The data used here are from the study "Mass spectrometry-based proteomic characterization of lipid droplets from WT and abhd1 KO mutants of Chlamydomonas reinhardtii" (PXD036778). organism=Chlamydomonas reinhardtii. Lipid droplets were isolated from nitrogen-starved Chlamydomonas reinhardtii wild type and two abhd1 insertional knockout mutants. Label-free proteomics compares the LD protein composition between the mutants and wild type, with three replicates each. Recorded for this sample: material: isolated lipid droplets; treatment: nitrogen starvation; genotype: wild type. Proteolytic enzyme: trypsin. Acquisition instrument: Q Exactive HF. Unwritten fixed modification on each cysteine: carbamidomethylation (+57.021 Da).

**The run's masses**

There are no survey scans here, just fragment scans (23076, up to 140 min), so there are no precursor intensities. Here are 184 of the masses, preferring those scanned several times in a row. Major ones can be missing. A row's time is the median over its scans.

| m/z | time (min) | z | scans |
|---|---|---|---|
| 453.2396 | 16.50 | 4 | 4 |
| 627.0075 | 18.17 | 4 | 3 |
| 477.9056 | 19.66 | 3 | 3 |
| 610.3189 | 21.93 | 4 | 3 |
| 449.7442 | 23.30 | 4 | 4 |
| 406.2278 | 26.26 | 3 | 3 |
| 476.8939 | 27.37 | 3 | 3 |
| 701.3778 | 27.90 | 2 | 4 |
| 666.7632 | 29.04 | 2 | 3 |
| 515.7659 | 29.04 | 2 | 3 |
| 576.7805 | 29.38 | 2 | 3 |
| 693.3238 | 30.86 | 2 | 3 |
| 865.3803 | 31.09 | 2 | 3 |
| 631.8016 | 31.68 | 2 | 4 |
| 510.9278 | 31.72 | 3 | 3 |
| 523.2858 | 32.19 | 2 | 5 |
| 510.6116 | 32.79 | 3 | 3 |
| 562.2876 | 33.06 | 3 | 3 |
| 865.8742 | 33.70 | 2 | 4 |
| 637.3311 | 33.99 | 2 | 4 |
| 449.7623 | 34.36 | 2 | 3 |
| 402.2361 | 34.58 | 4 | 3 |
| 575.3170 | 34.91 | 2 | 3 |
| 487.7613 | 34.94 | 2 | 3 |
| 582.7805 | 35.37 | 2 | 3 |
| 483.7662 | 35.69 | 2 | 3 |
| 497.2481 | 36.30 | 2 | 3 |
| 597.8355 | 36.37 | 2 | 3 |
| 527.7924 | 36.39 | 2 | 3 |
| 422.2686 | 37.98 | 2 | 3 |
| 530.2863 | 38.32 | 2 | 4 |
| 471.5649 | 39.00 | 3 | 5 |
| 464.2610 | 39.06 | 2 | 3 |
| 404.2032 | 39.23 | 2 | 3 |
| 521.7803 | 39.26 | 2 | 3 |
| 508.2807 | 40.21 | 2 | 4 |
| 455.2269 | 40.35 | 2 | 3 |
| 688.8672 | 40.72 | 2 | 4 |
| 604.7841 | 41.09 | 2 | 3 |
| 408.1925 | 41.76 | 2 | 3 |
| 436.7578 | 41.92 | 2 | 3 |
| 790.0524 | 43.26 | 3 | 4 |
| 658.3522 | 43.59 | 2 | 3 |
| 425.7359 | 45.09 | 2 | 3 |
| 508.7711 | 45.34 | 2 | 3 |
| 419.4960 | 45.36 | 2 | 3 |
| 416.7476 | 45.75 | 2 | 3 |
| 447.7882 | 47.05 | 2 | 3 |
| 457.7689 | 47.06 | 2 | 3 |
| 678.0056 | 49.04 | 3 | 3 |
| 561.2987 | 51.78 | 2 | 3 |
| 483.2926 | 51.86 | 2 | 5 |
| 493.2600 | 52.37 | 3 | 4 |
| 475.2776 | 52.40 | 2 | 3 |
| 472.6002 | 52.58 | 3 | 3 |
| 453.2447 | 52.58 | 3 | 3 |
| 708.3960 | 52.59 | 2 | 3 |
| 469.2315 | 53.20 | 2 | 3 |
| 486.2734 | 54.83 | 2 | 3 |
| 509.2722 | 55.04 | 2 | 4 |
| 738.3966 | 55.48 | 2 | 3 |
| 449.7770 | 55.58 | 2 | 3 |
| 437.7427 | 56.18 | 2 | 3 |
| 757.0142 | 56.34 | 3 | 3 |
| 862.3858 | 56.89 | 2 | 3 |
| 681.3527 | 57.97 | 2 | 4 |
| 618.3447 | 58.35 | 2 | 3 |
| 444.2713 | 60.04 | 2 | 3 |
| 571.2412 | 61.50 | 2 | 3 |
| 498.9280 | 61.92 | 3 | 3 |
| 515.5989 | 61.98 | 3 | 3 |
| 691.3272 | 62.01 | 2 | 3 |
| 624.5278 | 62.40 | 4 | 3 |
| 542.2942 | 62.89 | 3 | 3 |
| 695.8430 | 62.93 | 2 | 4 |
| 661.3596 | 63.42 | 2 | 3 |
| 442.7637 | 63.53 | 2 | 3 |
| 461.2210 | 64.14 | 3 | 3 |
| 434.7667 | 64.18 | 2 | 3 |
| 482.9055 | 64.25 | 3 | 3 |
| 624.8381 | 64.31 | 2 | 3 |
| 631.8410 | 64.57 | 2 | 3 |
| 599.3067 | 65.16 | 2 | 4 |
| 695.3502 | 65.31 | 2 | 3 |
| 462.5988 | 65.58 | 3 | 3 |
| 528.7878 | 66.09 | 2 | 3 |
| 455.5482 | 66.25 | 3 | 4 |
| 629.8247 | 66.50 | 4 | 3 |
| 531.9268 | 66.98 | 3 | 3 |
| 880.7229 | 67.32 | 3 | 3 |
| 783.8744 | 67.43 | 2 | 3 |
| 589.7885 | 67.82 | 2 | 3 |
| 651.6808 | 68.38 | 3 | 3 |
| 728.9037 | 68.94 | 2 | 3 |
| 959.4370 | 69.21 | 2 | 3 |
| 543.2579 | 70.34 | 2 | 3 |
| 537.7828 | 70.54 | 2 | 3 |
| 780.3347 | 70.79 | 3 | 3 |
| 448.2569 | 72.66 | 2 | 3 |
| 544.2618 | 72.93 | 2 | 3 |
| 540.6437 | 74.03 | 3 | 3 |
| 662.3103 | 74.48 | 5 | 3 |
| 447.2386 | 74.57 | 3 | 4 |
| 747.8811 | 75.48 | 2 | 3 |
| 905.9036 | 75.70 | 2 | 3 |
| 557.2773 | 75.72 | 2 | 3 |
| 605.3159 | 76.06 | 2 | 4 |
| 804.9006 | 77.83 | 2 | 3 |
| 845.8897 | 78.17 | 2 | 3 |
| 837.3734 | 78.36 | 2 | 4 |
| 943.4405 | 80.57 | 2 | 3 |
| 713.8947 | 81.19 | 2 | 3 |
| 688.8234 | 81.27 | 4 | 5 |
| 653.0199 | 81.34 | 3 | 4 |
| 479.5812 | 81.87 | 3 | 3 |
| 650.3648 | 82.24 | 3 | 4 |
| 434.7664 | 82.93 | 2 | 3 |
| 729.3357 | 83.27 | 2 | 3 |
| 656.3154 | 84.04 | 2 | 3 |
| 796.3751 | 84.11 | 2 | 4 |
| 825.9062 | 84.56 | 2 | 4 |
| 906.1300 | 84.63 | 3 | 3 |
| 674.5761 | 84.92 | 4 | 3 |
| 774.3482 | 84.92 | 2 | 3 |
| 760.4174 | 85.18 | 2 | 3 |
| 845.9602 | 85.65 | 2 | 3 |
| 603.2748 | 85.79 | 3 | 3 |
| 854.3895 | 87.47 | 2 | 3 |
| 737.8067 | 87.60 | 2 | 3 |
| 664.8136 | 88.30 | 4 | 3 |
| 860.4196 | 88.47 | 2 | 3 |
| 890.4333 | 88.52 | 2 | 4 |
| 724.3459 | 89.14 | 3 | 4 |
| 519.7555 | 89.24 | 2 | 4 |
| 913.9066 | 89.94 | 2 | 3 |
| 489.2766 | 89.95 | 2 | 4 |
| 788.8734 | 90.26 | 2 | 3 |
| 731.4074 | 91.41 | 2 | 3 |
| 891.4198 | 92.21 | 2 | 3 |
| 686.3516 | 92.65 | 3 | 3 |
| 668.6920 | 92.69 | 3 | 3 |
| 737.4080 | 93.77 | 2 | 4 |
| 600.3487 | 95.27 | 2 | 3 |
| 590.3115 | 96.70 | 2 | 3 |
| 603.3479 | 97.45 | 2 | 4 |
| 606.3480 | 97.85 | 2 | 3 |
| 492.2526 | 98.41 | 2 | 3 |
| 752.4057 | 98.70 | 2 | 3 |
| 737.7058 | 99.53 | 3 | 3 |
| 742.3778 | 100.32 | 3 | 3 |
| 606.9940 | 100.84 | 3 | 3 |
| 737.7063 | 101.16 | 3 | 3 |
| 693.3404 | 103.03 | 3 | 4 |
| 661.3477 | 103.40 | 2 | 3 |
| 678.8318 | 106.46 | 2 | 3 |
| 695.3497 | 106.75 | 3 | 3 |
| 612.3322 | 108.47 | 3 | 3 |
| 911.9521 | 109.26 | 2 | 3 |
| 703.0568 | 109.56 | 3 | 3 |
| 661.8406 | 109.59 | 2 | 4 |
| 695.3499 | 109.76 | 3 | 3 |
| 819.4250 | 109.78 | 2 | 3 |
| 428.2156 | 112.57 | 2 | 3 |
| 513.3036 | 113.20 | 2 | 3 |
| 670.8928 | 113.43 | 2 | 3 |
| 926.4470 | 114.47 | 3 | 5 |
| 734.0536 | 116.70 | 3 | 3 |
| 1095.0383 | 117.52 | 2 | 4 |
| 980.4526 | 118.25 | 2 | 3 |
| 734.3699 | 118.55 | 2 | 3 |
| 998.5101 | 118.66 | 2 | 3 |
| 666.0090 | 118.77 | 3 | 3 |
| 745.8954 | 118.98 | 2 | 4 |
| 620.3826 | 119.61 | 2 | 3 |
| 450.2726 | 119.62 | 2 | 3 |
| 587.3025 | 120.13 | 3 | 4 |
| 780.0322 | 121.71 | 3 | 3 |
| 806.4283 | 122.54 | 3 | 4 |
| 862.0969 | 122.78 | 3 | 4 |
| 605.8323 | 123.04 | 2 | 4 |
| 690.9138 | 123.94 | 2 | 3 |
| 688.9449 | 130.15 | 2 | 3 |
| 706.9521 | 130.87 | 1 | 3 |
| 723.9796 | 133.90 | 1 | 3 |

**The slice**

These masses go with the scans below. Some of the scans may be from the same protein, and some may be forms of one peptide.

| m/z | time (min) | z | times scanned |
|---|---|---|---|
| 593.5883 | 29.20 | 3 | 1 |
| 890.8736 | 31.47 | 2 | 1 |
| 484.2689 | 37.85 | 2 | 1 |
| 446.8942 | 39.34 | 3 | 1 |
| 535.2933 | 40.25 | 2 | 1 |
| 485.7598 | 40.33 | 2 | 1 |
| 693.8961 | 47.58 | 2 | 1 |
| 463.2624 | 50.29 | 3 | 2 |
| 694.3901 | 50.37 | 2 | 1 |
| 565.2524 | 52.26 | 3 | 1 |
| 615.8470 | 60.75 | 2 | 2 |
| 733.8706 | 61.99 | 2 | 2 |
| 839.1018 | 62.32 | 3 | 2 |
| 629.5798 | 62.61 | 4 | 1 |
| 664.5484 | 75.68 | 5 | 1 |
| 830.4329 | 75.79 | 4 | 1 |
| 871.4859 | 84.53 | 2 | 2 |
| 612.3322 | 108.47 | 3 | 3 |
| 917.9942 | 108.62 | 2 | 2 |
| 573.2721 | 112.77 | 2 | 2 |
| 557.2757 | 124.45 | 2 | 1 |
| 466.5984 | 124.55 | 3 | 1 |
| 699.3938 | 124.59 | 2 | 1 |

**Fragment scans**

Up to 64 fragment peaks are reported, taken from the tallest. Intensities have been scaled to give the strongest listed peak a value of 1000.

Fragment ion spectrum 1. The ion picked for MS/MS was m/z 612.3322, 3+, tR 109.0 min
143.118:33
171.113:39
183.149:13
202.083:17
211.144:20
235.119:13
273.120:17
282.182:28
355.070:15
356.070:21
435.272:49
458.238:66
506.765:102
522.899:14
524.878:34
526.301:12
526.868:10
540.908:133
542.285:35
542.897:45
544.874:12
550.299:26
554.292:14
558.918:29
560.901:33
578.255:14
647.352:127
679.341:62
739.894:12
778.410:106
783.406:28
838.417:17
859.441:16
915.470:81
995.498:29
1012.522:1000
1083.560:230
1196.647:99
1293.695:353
Ion assignments:
m/z 143.118: a2
m/z 171.113: b2
m/z 183.149: int(PL-CO)
m/z 202.083: int(SGG)
m/z 211.144: int(PL)
m/z 235.119: int(PH)
m/z 273.120: int(SGGA)
m/z 282.182: int(APL)
m/z 435.272: y3
m/z 458.238: y7^2
m/z 506.765: y8^2
m/z 550.299: y4
m/z 578.255: int(PHVED)
m/z 647.352: y11^2
m/z 679.341: y5
m/z 739.894: y14^2
m/z 778.410: y6
m/z 783.406: y15^2
m/z 915.470: y7
m/z 995.498: y8-NH3
m/z 1012.522: y8
m/z 1083.560: y9
m/z 1196.647: y10
m/z 1293.695: y11
Peptide: AVVSGGAPLAPHVEDFLR, confident, 99%
Protein: Long-chain-fatty-acid--CoA ligase (CHLRE_13g566650v5, A0A2K3CZB8)

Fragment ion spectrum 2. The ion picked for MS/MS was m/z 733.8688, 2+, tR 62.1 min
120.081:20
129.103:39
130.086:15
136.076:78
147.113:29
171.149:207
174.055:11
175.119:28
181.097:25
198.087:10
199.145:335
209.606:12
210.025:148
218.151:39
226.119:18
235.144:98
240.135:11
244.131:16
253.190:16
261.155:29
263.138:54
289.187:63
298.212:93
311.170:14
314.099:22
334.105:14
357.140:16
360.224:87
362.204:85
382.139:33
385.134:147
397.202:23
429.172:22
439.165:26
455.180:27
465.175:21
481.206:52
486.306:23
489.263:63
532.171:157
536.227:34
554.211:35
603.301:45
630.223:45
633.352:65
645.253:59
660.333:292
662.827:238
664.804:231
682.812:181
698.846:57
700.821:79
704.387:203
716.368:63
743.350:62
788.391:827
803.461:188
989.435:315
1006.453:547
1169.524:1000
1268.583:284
Ion assignments:
m/z 129.103: y1-H2O
m/z 130.086: y1-NH3
m/z 136.076: imm(Y)
m/z 147.113: y1
m/z 171.149: a2
m/z 199.145: b2
m/z 218.151: y2
m/z 235.144: int(VY-CO)
m/z 263.138: int(VY)
m/z 289.187: y3
m/z 298.212: b3
m/z 360.224: y4
m/z 382.139: int(YW(diox))
m/z 439.165: int(YW(diox)G)
m/z 481.206: int(VYW(diox))
m/z 489.263: y5
m/z 660.333: y7
m/z 788.391: y9
m/z 989.435: y10-NH3
m/z 1006.453: y10
m/z 1169.524: y11
m/z 1268.583: y12
Peptide: VVVYW(diox)GAGNEAAAK, probable, 90%
Protein: Long-chain-fatty-acid--CoA ligase (CHLRE_13g566650v5, A0A2K3CZB8)

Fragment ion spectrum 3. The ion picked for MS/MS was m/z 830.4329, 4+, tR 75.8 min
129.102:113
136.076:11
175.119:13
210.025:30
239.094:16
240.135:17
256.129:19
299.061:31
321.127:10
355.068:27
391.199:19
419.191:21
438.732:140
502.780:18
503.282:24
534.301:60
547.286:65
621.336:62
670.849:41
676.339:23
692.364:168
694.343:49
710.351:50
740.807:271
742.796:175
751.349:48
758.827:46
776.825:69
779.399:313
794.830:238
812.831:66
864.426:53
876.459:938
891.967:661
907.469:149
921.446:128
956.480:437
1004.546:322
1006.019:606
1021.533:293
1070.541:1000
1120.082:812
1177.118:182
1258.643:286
Ion assignments:
m/z 136.076: imm(Y)
m/z 175.119: y1
m/z 240.135: b2-H2O
m/z 256.129: int(PAS)
m/z 419.191: int(PASY)
m/z 438.732: y8^2
m/z 502.780: y9^2
m/z 534.301: y4
m/z 547.286: int(PASYK)
m/z 621.336: y5
m/z 676.339: b6
m/z 692.364: y6
m/z 710.351: int(PASYKY)
m/z 779.399: y7
m/z 876.459: y8
m/z 891.967: y17^2
m/z 956.480: y18^2
m/z 1004.546: y9
m/z 1006.019: y19^2
m/z 1070.541: y20^2
m/z 1120.082: y21^2
Peptide: (ac)-SKPASYKYLVEVEPARPANGDKPSASPVYR, probable, 85%
Protein: Long-chain-fatty-acid--CoA ligase (CHLRE_13g566650v5, A0A2K3CZB8)

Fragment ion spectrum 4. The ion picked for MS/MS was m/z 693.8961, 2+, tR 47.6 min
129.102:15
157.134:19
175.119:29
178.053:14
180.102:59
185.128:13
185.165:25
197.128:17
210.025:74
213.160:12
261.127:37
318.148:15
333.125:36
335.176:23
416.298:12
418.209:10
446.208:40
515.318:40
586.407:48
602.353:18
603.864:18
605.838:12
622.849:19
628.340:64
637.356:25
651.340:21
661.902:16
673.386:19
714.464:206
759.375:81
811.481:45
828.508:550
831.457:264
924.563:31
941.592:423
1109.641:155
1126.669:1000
Ion assignments:
m/z 175.119: y1
m/z 197.128: b2-CH4SO
m/z 261.127: b2
m/z 318.148: b3
m/z 333.125: int(M(ox)GQ)
m/z 416.298: y3
m/z 418.209: a4
m/z 446.208: b4
m/z 586.407: y5
m/z 637.356: y12^2
m/z 661.902: p-CH4SO^2
m/z 714.464: y7
m/z 811.481: y8-NH3
m/z 828.508: y8
m/z 924.563: y9-NH3
m/z 941.592: y9
m/z 1109.641: y11-NH3
m/z 1126.669: y11
Peptide: IM(ox)GQINGAGLIKR, confident, 99%
Protein: Long-chain-fatty-acid--CoA ligase (CHLRE_13g566650v5, A0A2K3CZB8)

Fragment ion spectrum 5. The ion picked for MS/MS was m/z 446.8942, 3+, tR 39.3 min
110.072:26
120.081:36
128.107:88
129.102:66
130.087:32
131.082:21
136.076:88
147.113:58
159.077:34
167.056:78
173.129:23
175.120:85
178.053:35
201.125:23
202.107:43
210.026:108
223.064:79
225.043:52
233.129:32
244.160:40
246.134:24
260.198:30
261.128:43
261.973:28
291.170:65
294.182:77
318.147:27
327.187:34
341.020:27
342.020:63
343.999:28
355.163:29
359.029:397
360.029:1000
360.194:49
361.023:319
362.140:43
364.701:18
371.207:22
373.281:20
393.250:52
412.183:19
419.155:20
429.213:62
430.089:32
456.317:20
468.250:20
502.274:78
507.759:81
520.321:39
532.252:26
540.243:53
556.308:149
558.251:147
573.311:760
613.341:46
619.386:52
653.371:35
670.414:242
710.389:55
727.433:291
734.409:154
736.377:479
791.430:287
Ion assignments:
m/z 120.081: imm(F)
m/z 129.102: y1-H2O
m/z 130.087: y1-NH3
m/z 136.076: imm(Y)
m/z 147.113: y1
m/z 294.182: y2
m/z 327.187: y5^2
m/z 355.163: b3-NH3
m/z 393.250: y3
m/z 412.183: b4-NH3
m/z 429.213: b4
m/z 540.243: b5-H2O
m/z 556.308: y4
m/z 558.251: b5
m/z 653.371: y5
m/z 710.389: y6
Peptide: KENGEAGPYVFK, probable, 90%
Protein: Long-chain-fatty-acid--CoA ligase (CHLRE_13g566650v5, A0A2K3CZB8)

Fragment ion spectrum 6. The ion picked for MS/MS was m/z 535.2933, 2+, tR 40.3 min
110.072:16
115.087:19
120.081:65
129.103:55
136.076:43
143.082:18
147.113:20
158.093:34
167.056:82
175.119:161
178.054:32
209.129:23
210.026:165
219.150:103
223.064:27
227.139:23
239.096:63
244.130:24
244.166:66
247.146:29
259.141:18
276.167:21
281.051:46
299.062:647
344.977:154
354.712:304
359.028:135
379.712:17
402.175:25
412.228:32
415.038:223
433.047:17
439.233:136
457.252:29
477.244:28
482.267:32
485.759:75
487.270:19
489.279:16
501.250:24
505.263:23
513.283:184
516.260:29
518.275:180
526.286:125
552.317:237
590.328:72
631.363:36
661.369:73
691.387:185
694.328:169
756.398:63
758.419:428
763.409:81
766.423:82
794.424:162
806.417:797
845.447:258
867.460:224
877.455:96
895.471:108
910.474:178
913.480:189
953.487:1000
Ion assignments:
m/z 120.081: imm(F)
m/z 136.076: imm(Y)
m/z 158.093: y1-NH3
m/z 175.119: y1
m/z 219.150: a2
m/z 247.146: b2
m/z 259.141: y2-NH3
m/z 276.167: y2
m/z 354.712: y5^2
m/z 412.228: y6^2
m/z 439.233: y3
m/z 477.244: y7-NH3^2
m/z 485.759: y7^2
m/z 501.250: b4-NH3
m/z 518.275: b4
m/z 526.286: p-H2O^2
m/z 552.317: y4
m/z 631.363: b5
m/z 691.387: y5-NH3
m/z 794.424: b6
m/z 806.417: y6-NH3
m/z 877.455: b7-H2O
m/z 895.471: b7
m/z 953.487: y7-NH3
Peptide: VFDRIYTR, confident, 99%
Protein: Long-chain-fatty-acid--CoA ligase (CHLRE_13g566650v5, A0A2K3CZB8)

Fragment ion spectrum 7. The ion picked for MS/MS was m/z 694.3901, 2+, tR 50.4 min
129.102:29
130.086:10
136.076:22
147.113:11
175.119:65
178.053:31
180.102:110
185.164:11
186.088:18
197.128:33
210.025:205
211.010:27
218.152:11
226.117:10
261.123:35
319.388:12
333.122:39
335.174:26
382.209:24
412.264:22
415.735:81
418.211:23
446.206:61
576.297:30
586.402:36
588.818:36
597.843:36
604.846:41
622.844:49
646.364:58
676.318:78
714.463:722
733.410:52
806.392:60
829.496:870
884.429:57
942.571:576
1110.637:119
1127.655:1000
Compared with scan 4, the neutral mass is about 0.99 Da heavier. Shared peaks include that scan's b2, b4, y1, y5 and y7. Shifted by that mass: that scan's y8 to 829.496, y9 to 942.571, y11 to 1127.655.
Ion assignments:
m/z 175.119: y1
m/z 186.088: int(GQ)
m/z 197.128: b2-CH4SO
m/z 261.123: b2
m/z 333.122: int(M(ox)GQ)
m/z 382.209: b4-CH4SO
m/z 418.211: a4
m/z 446.206: b4
m/z 586.402: y5
m/z 714.463: y7
m/z 829.496: y8
m/z 942.571: y9
m/z 1110.637: y11-NH3
m/z 1127.655: y11
Peptide: IM(ox)GQIN(deam)GAGLIKR, confident, 99%
Protein: Long-chain-fatty-acid--CoA ligase (CHLRE_13g566650v5, A0A2K3CZB8)

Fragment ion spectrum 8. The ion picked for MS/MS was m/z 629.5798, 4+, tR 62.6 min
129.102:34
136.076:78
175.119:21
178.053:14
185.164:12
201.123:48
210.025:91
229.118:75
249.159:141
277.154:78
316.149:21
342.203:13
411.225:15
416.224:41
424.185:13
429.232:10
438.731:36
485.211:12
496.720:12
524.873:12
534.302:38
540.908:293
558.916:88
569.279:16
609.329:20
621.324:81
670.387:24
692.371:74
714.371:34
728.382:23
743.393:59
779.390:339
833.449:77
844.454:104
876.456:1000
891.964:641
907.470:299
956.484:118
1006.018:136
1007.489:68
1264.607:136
Compared with scan 3, this peptide measures about 803.41 Da lighter. The peaks in common include scan 3's y1, y4, y6, y8, y8^2, y17^2, y18^2 and y19^2.
Ion assignments:
m/z 136.076: imm(Y)
m/z 175.119: y1
m/z 201.123: int(VE-CO)
m/z 229.118: int(VE)
m/z 249.159: a2
m/z 277.154: b2
m/z 342.203: int(LVE)
m/z 438.731: y8^2
m/z 534.302: y4
m/z 692.371: y6
m/z 876.456: y8
m/z 891.964: y17^2
m/z 956.484: y18^2
m/z 1006.018: y19^2
Peptide: YLVEVEPARPANGDKPSASPVYR, probable, 90%
Protein: Long-chain-fatty-acid--CoA ligase (CHLRE_13g566650v5, A0A2K3CZB8)

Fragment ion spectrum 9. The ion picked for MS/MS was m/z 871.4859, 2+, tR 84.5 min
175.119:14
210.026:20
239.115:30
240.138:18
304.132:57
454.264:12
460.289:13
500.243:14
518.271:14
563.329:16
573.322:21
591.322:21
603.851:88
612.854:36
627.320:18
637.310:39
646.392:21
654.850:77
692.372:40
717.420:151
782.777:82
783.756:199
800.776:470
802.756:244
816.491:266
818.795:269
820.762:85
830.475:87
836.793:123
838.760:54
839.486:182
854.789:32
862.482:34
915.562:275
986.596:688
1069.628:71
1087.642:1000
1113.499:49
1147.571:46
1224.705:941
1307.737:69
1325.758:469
Ion assignments:
m/z 175.119: y1
m/z 239.115: int(TH)
m/z 304.132: b3
m/z 454.264: b5-CH4SO
m/z 460.289: y4
m/z 518.271: b5
m/z 591.322: b6-CH4SO
m/z 603.851: y12-H2O^2
m/z 612.854: y12^2
m/z 637.310: b6-H2O
m/z 646.392: y6
m/z 692.372: b7-CH4SO
m/z 717.420: y7
m/z 816.491: y8
m/z 839.486: p-CH4SO^2
m/z 862.482: p-H2O^2
m/z 915.562: y9
m/z 986.596: y10
m/z 1069.628: y11-H2O
m/z 1087.642: y11
m/z 1224.705: y12
m/z 1307.737: y13-H2O
m/z 1325.758: y13
Peptide: GVM(ox)LTHTAVVASVITAR, confident, 99%
Protein: Long-chain-fatty-acid--CoA ligase (CHLRE_13g566650v5, A0A2K3CZB8)

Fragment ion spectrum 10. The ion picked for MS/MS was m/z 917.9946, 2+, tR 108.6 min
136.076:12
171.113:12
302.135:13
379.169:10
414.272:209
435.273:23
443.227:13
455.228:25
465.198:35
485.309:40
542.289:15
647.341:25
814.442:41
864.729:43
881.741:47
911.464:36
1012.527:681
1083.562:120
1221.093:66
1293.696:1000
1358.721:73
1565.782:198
Same neutral mass as scan 1, in a different charge state and at about the same time. The peaks in common include that scan's b2, y3, y8, y9, y11 and y11^2.
Ion assignments:
m/z 171.113: b2
m/z 435.273: y3
m/z 542.289: b7
m/z 647.341: y11^2
m/z 1012.527: y8
m/z 1083.562: y9
m/z 1293.696: y11
m/z 1565.782: y15
Peptide: AVVSGGAPLAPHVEDFLR, probable, 90%
Protein: Long-chain-fatty-acid--CoA ligase (CHLRE_13g566650v5, A0A2K3CZB8)

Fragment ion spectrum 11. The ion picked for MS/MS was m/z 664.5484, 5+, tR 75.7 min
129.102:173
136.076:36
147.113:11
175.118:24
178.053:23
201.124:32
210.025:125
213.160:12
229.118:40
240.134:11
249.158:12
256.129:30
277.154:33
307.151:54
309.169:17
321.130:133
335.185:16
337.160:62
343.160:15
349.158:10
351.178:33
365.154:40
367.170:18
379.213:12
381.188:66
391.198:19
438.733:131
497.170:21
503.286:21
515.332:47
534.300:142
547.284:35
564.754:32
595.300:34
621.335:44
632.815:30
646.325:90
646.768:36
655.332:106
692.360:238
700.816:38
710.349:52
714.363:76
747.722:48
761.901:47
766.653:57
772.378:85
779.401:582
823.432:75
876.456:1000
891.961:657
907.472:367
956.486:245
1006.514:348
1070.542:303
Same neutral mass as scan 3, in a different charge state and at about the same time. Shared peaks include scan 3's y4, y5, y7, y8, y8^2, y17^2, y18^2 and y20^2.
Ion assignments:
m/z 136.076: imm(Y)
m/z 175.118: y1
m/z 201.124: int(VE-CO)
m/z 213.160: int(LV)
m/z 229.118: int(VE)
m/z 240.134: b2-H2O
m/z 249.158: int(YL-CO)
m/z 256.129: int(PAS)
m/z 277.154: int(YL)
m/z 343.160: int(PSAS)
m/z 438.733: y8^2
m/z 534.300: y4
m/z 547.284: int(PASYK)
m/z 621.335: y5
m/z 646.325: b11-NH3^2
m/z 710.349: int(PASYKY)
m/z 779.401: y7
m/z 876.456: y8
m/z 891.961: y17^2
m/z 956.486: y18^2
m/z 1006.514: b18-NH3^2
m/z 1070.542: y20^2
Peptide: (ac)-SKPASYKYLVEVEPARPANGDKPSASPVYR, probable, 90%
Protein: Long-chain-fatty-acid--CoA ligase (CHLRE_13g566650v5, A0A2K3CZB8)

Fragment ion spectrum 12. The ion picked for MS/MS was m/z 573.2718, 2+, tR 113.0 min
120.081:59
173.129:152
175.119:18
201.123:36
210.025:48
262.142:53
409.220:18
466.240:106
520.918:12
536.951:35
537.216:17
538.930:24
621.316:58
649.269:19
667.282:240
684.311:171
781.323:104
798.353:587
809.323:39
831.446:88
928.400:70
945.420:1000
Ion assignments:
m/z 120.081: imm(F)
m/z 173.129: a2
m/z 175.119: y1
m/z 201.123: b2
m/z 409.220: y3
m/z 466.240: y4
m/z 667.282: y5-NH3
m/z 684.311: y5
m/z 781.323: y6-NH3
m/z 798.353: y6
m/z 928.400: y7-NH3
m/z 945.420: y7
Peptide: SLFNW(diox)GFSR, probable, 90%
Protein: Long-chain-fatty-acid--CoA ligase (CHLRE_13g566650v5, A0A2K3CZB8)

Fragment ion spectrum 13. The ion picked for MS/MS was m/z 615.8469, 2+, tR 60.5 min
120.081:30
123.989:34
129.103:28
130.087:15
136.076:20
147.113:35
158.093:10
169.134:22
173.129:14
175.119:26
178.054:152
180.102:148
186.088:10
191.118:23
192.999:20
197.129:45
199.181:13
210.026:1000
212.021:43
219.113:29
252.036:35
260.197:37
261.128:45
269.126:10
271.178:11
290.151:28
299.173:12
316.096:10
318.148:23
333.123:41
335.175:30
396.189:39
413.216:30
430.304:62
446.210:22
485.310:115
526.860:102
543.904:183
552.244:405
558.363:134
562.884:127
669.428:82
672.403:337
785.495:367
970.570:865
Compared with scan 4, the neutral mass is about 156.10 Da lighter. Recurring here: that scan's b2, b3 and b4. Shifted by that mass: that scan's y3 to 260.197 (y2 here), y5 to 430.304 (y4 here), y7 to 558.363 (y6 here), y8 to 672.403 (y7 here), y9 to 785.495 (y8 here).
Ion assignments:
m/z 129.103: y1-H2O
m/z 130.087: y1-NH3
m/z 147.113: y1
m/z 158.093: int(GQ-CO)
m/z 186.088: int(GQ)
m/z 197.129: b2-CH4SO
m/z 260.197: y2
m/z 261.128: b2
m/z 290.151: a3
m/z 299.173: int(GQI)
m/z 318.148: b3
m/z 333.123: int(M(ox)GQ)
m/z 413.216: int(GQIN)
m/z 430.304: y4
m/z 446.210: b4
m/z 558.363: y6
m/z 672.403: y7
m/z 785.495: y8
m/z 970.570: y10
Peptide: IM(ox)GQINGAGLIK, confident, 99%
Protein: Long-chain-fatty-acid--CoA ligase (CHLRE_13g566650v5, A0A2K3CZB8)

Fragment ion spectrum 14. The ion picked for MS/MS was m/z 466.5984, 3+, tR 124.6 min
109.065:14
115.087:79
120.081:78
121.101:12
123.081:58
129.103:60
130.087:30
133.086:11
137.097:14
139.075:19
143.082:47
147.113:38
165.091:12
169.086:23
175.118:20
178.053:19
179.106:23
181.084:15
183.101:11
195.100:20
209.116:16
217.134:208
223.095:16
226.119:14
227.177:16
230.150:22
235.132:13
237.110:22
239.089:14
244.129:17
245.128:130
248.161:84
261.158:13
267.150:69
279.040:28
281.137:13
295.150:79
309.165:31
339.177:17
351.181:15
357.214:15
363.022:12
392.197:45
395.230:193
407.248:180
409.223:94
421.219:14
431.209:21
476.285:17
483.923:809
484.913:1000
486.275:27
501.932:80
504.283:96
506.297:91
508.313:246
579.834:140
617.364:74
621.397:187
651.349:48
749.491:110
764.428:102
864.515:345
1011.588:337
Ion assignments:
m/z 115.087: a2
m/z 120.081: imm(F)
m/z 129.103: y1-H2O
m/z 130.087: y1-NH3
m/z 143.082: b2
m/z 147.113: y1
m/z 230.150: y2-H2O
m/z 248.161: y2
m/z 357.214: int(DKL)
m/z 392.197: int(PFF)
m/z 395.230: y3
m/z 504.283: int(FDKL)
m/z 506.297: y8^2
m/z 508.313: y4
m/z 579.834: y9^2
m/z 621.397: y5
m/z 749.491: y6
m/z 864.515: y7
m/z 1011.588: y8
Peptide: AAPFFDKLLFTK, confident, 99%
Protein: Long-chain-fatty-acid--CoA ligase (CHLRE_13g566650v5, A0A2K3CZB8)

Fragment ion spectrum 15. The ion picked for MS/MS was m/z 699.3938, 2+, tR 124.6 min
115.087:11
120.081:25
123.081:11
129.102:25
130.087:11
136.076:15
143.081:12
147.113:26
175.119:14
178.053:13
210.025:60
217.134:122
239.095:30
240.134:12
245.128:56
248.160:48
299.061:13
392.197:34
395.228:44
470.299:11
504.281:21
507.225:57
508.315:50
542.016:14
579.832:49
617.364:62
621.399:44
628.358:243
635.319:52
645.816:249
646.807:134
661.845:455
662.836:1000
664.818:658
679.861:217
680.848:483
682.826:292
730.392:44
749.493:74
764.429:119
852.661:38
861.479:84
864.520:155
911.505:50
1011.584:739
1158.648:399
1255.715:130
Same neutral mass as scan 14, at another charge and at about the same time. Shared peaks include that scan's y2, y3, y4, y5, y6, y7, y8 and y9^2.
Ion assignments:
m/z 115.087: a2
m/z 120.081: imm(F)
m/z 129.102: y1-H2O
m/z 130.087: y1-NH3
m/z 143.081: b2
m/z 147.113: y1
m/z 240.134: b3
m/z 248.160: y2
m/z 392.197: int(PFF)
m/z 395.228: y3
m/z 470.299: int(DKLL)
m/z 504.281: int(FDKL)
m/z 507.225: int(PFFD)
m/z 508.315: y4
m/z 579.832: y9^2
m/z 621.399: y5
m/z 628.358: y10^2
m/z 635.319: int(PFFDK)
m/z 749.493: y6
m/z 864.520: y7
m/z 1011.584: y8
m/z 1158.648: y9
m/z 1255.715: y10
Peptide: AAPFFDKLLFTK, confident, 99%
Protein: Long-chain-fatty-acid--CoA ligase (CHLRE_13g566650v5, A0A2K3CZB8)

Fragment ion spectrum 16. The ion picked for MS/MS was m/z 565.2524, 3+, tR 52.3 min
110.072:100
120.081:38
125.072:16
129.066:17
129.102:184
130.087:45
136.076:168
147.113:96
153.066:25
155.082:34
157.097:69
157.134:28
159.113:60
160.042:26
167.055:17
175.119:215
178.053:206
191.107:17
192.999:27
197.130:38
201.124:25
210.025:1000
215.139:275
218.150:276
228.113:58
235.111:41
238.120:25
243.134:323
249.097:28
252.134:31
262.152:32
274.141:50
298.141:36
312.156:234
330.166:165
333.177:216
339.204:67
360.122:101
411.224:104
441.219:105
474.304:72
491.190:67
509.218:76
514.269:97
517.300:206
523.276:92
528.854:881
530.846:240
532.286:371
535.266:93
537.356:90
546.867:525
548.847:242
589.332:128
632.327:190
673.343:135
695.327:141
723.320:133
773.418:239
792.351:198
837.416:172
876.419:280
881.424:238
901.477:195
Ion assignments:
m/z 129.102: y1-H2O
m/z 130.087: y1-NH3
m/z 147.113: y1
m/z 201.124: y2-NH3
m/z 215.139: a2
m/z 218.150: y2
m/z 243.134: b2
m/z 312.156: b3-H2O
m/z 330.166: b3
m/z 333.177: y3
m/z 360.122: int(PDM(ox))
m/z 411.224: b4-H2O
m/z 517.300: y5
m/z 632.327: y6
m/z 792.351: y7
Peptide: LESVPDM(ox)NCDALDAK, confident, 99%
Protein: Long-chain-fatty-acid--CoA ligase (CHLRE_13g566650v5, A0A2K3CZB8)

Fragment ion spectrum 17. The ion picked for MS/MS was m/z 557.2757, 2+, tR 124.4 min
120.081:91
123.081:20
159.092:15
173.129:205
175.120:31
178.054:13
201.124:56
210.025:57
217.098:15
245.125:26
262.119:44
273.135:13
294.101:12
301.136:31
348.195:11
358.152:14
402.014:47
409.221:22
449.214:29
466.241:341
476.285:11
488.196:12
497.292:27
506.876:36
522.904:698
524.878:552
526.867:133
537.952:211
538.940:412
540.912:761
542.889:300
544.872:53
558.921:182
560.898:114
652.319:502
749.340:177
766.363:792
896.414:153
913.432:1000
Relative to scan 12, the neutral mass is about 31.99 Da lighter. Shared peaks include that scan's b2, y1, y3 and y4. Shifted by that mass: that scan's y5 to 652.319, y6 to 766.363, y7 to 913.432.
Ion assignments:
m/z 120.081: imm(F)
m/z 159.092: imm(W)
m/z 173.129: a2
m/z 175.120: y1
m/z 201.124: b2
m/z 245.125: y2-NH3
m/z 262.119: int(FN)
m/z 348.195: b3
m/z 358.152: int(NWG)
m/z 409.221: y3
m/z 449.214: y4-NH3
m/z 466.241: y4
m/z 652.319: y5
m/z 749.340: y6-NH3
m/z 766.363: y6
m/z 896.414: y7-NH3
m/z 913.432: y7
Peptide: SLFNWGFSR, confident, 99%
Protein: Long-chain-fatty-acid--CoA ligase (CHLRE_13g566650v5, A0A2K3CZB8)

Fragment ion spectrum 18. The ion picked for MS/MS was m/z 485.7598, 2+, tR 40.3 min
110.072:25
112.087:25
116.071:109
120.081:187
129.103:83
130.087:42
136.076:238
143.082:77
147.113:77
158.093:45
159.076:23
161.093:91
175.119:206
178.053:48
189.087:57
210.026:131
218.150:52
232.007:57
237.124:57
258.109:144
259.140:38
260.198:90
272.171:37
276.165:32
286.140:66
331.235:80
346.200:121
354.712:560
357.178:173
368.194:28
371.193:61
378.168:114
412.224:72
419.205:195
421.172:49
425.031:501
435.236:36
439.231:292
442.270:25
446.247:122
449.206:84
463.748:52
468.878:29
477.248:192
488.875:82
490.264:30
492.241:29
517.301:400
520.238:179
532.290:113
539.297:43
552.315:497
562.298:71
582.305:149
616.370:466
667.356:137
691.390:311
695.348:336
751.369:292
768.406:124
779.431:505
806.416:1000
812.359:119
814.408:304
Compared with scan 6, the neutral mass is about 99.07 Da lighter. Shared peaks include scan 6's y1, y2, y3, y4, y5^2 and y6^2. Shifted by that mass: scan 6's b4 to 419.205 (b3 here), b5 to 532.290 (b4 here), b6 to 695.348 (b5 here).
Ion assignments:
m/z 112.087: imm(R-NH3)
m/z 120.081: imm(F)
m/z 136.076: imm(Y)
m/z 158.093: y1-NH3
m/z 175.119: y1
m/z 259.140: y2-NH3
m/z 276.165: y2
m/z 346.200: y5-NH3^2
m/z 354.712: y5^2
m/z 412.224: y6^2
m/z 419.205: b3
m/z 439.231: y3
m/z 477.248: p-NH3^2
m/z 532.290: b4
m/z 552.315: y4
m/z 667.356: a5
m/z 691.390: y5-NH3
m/z 695.348: b5
m/z 806.416: y6-NH3
Peptide: FDRIYTR, confident, 99%
Protein: Long-chain-fatty-acid--CoA ligase (CHLRE_13g566650v5, A0A2K3CZB8)

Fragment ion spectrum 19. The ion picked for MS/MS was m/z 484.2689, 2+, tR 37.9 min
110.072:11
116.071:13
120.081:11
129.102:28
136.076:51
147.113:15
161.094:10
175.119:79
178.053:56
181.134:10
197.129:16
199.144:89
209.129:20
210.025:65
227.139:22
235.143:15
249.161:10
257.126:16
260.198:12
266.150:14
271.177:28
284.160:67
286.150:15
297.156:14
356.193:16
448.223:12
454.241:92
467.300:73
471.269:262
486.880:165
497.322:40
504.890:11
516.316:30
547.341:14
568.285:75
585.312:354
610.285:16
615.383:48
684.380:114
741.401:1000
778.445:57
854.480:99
Ion assignments:
m/z 175.119: y1
m/z 199.144: a2
m/z 209.129: b2-H2O
m/z 227.139: b2
m/z 266.150: b3-H2O
m/z 284.160: b3
m/z 286.150: y2-NH3
m/z 297.156: int(PAQ)
m/z 454.241: y4-NH3
m/z 471.269: y4
m/z 568.285: y5-NH3
m/z 585.312: y5
m/z 684.380: y6
m/z 741.401: y7
m/z 854.480: y8
Peptide: (ac)-ALGVNPAQR, probable, 85%
Protein: Long-chain-fatty-acid--CoA ligase (CHLRE_13g566650v5, A0A2K3CZB8)

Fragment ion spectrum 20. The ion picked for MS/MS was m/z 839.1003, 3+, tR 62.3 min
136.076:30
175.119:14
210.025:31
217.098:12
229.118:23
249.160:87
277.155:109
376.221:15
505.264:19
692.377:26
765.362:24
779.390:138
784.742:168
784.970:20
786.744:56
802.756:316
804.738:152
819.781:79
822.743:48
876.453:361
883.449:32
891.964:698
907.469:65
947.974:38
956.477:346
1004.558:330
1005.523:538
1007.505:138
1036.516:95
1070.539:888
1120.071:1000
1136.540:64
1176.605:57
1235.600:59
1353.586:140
Same neutral mass as scan 8, at another charge and at about the same time. Shared peaks include scan 8's b2, y1, y6, y8, y17^2 and y18^2.
Ion assignments:
m/z 136.076: imm(Y)
m/z 175.119: y1
m/z 229.118: int(VE)
m/z 249.160: a2
m/z 277.155: b2
m/z 376.221: b3
m/z 505.264: b4
m/z 692.377: y6
m/z 779.390: y7
m/z 784.742: y22^3
m/z 876.453: y8
m/z 883.449: b8-H2O
m/z 891.964: y17^2
m/z 947.974: b18^2
m/z 956.477: y18^2
m/z 1004.558: y9
m/z 1070.539: y20^2
m/z 1120.071: y21^2
m/z 1176.605: y11
Peptide: YLVEVEPARPANGDKPSASPVYR, confident, 99%
Protein: Long-chain-fatty-acid--CoA ligase (CHLRE_13g566650v5, A0A2K3CZB8)

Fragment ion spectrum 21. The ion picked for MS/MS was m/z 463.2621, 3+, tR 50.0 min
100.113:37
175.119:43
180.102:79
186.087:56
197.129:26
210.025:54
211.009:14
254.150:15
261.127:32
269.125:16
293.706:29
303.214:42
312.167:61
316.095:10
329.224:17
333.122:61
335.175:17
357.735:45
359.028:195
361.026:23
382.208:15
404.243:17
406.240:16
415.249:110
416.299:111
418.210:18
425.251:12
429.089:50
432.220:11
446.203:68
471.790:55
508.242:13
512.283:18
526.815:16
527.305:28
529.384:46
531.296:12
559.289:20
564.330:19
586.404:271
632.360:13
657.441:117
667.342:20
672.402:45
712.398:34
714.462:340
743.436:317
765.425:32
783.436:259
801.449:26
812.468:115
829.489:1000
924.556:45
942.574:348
The same neutral mass as scan 7, at another charge and at about the same time. Shared peaks include scan 7's b2, b4, y1, y5, y7, y8 and y9.
Ion assignments:
m/z 175.119: y1
m/z 186.087: int(GQ)
m/z 197.129: b2-CH4SO
m/z 254.150: b3-CH4SO
m/z 261.127: b2
m/z 293.706: y5^2
m/z 303.214: y2
m/z 329.224: y6^2
m/z 333.122: int(M(ox)GQ)
m/z 357.735: y7^2
m/z 382.208: b4-CH4SO
m/z 415.249: y8^2
m/z 416.299: y3
m/z 418.210: a4
m/z 446.203: b4
m/z 471.790: y9^2
m/z 527.305: y10-NH3^2
m/z 529.384: y4
m/z 531.296: a5
m/z 559.289: b5
m/z 564.330: y11^2
m/z 586.404: y5
m/z 657.441: y6
m/z 667.342: b7-CH4SO
m/z 714.462: y7
m/z 812.468: y8-NH3
m/z 829.489: y8
m/z 942.574: y9
Peptide: IM(ox)GQIN(deam)GAGLIKR, confident, 99%
Protein: Long-chain-fatty-acid--CoA ligase (CHLRE_13g566650v5, A0A2K3CZB8)

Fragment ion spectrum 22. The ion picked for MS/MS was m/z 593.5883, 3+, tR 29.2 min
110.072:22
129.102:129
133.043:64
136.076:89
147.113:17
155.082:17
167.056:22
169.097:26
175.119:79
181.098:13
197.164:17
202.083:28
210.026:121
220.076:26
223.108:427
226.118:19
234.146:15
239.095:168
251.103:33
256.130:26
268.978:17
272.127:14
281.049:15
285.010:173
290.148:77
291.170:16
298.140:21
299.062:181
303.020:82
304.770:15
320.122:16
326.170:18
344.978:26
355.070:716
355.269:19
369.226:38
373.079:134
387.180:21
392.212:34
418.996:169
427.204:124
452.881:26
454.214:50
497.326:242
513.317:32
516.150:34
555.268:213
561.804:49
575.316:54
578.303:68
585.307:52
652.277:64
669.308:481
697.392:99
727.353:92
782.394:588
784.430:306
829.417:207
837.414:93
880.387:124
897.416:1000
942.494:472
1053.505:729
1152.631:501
Ion assignments:
m/z 110.072: imm(H)
m/z 133.043: imm(C(cam))
m/z 136.076: imm(Y)
m/z 175.119: y1
m/z 202.083: int(SN)
m/z 223.108: a2
m/z 251.103: b2
m/z 290.148: y2
m/z 427.204: y3
m/z 555.268: y4
m/z 652.277: y5-NH3
m/z 669.308: y5
m/z 782.394: y6
m/z 880.387: y7-NH3
m/z 897.416: y7
m/z 1053.505: y9
Peptide: SYCSNNGVDLNQHDR, confident, 99%
Protein: Long-chain-fatty-acid--CoA ligase (CHLRE_13g566650v5, A0A2K3CZB8)

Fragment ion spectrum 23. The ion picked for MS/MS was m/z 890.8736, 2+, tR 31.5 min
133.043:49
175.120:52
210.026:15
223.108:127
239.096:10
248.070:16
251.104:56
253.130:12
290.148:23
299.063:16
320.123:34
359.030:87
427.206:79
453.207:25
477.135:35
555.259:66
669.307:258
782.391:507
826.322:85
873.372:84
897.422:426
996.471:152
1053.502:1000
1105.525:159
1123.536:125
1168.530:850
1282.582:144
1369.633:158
Ion assignments:
m/z 133.043: imm(C(cam))
m/z 175.120: y1
m/z 223.108: a2
m/z 248.070: int(CS)
m/z 251.104: b2
m/z 290.148: y2
m/z 427.206: y3
m/z 555.259: y4
m/z 669.307: y5
m/z 782.391: y6
m/z 897.422: y7
m/z 1053.502: y9
m/z 1168.530: y10
m/z 1282.582: y11
m/z 1369.633: y12
Peptide: SYCSNN(deam)GVDLNQHDR at M+1, probable, 90%
Protein: Long-chain-fatty-acid--CoA ligase (CHLRE_13g566650v5, A0A2K3CZB8)

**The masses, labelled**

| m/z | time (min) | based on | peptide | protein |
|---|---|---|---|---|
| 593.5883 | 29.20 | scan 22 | SYCSNNGVDLNQHDR | Long-chain-fatty-acid--CoA ligase (A0A2K3CZB8) |
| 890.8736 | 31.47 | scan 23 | SYCSNN(deam)GVDLNQHDR at M+1 | Long-chain-fatty-acid--CoA ligase (A0A2K3CZB8) |
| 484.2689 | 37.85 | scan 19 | (ac)-ALGVNPAQR | Long-chain-fatty-acid--CoA ligase (A0A2K3CZB8) |
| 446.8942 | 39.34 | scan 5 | KENGEAGPYVFK | Long-chain-fatty-acid--CoA ligase (A0A2K3CZB8) |
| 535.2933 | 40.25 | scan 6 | VFDRIYTR | Long-chain-fatty-acid--CoA ligase (A0A2K3CZB8) |
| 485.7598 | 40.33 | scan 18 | FDRIYTR | Long-chain-fatty-acid--CoA ligase (A0A2K3CZB8) |
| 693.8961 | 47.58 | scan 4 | IM(ox)GQINGAGLIKR | Long-chain-fatty-acid--CoA ligase (A0A2K3CZB8) |
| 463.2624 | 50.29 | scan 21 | IM(ox)GQIN(deam)GAGLIKR | Long-chain-fatty-acid--CoA ligase (A0A2K3CZB8) |
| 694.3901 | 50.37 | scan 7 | IM(ox)GQIN(deam)GAGLIKR | Long-chain-fatty-acid--CoA ligase (A0A2K3CZB8) |
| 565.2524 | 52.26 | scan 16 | LESVPDM(ox)NCDALDAK | Long-chain-fatty-acid--CoA ligase (A0A2K3CZB8) |
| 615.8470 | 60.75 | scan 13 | IM(ox)GQINGAGLIK | Long-chain-fatty-acid--CoA ligase (A0A2K3CZB8) |
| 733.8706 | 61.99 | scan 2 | VVVYW(diox)GAGNEAAAK | Long-chain-fatty-acid--CoA ligase (A0A2K3CZB8) |
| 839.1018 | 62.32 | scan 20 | YLVEVEPARPANGDKPSASPVYR | Long-chain-fatty-acid--CoA ligase (A0A2K3CZB8) |
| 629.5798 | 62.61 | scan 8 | YLVEVEPARPANGDKPSASPVYR | Long-chain-fatty-acid--CoA ligase (A0A2K3CZB8) |
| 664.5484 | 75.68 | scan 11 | (ac)-SKPASYKYLVEVEPARPANGDKPSASPVYR | Long-chain-fatty-acid--CoA ligase (A0A2K3CZB8) |
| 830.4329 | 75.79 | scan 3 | (ac)-SKPASYKYLVEVEPARPANGDKPSASPVYR | Long-chain-fatty-acid--CoA ligase (A0A2K3CZB8) |
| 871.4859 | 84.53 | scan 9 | GVM(ox)LTHTAVVASVITAR | Long-chain-fatty-acid--CoA ligase (A0A2K3CZB8) |
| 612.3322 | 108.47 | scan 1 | AVVSGGAPLAPHVEDFLR | Long-chain-fatty-acid--CoA ligase (A0A2K3CZB8) |
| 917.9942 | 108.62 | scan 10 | AVVSGGAPLAPHVEDFLR | Long-chain-fatty-acid--CoA ligase (A0A2K3CZB8) |
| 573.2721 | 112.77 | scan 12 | SLFNW(diox)GFSR | Long-chain-fatty-acid--CoA ligase (A0A2K3CZB8) |
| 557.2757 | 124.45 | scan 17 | SLFNWGFSR | Long-chain-fatty-acid--CoA ligase (A0A2K3CZB8) |
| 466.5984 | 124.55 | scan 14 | AAPFFDKLLFTK | Long-chain-fatty-acid--CoA ligase (A0A2K3CZB8) |
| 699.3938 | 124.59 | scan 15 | AAPFFDKLLFTK | Long-chain-fatty-acid--CoA ligase (A0A2K3CZB8) |

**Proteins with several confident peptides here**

- Scans 1, 2, 3, 4, 5, 6, 7, 8, 9, 10, 11, 12, 13, 14, 15, 16, 17, 18, 19, 20, 21, 22 and 23: 15 peptides of Long-chain-fatty-acid--CoA ligase (CHLRE_13g566650v5, A0A2K3CZB8). These scans cover residues 2-31, 70-81, 99-107, 179-192, 241-272, 326-355, 369-380, 391-408 and 453-467 of its 672 residues.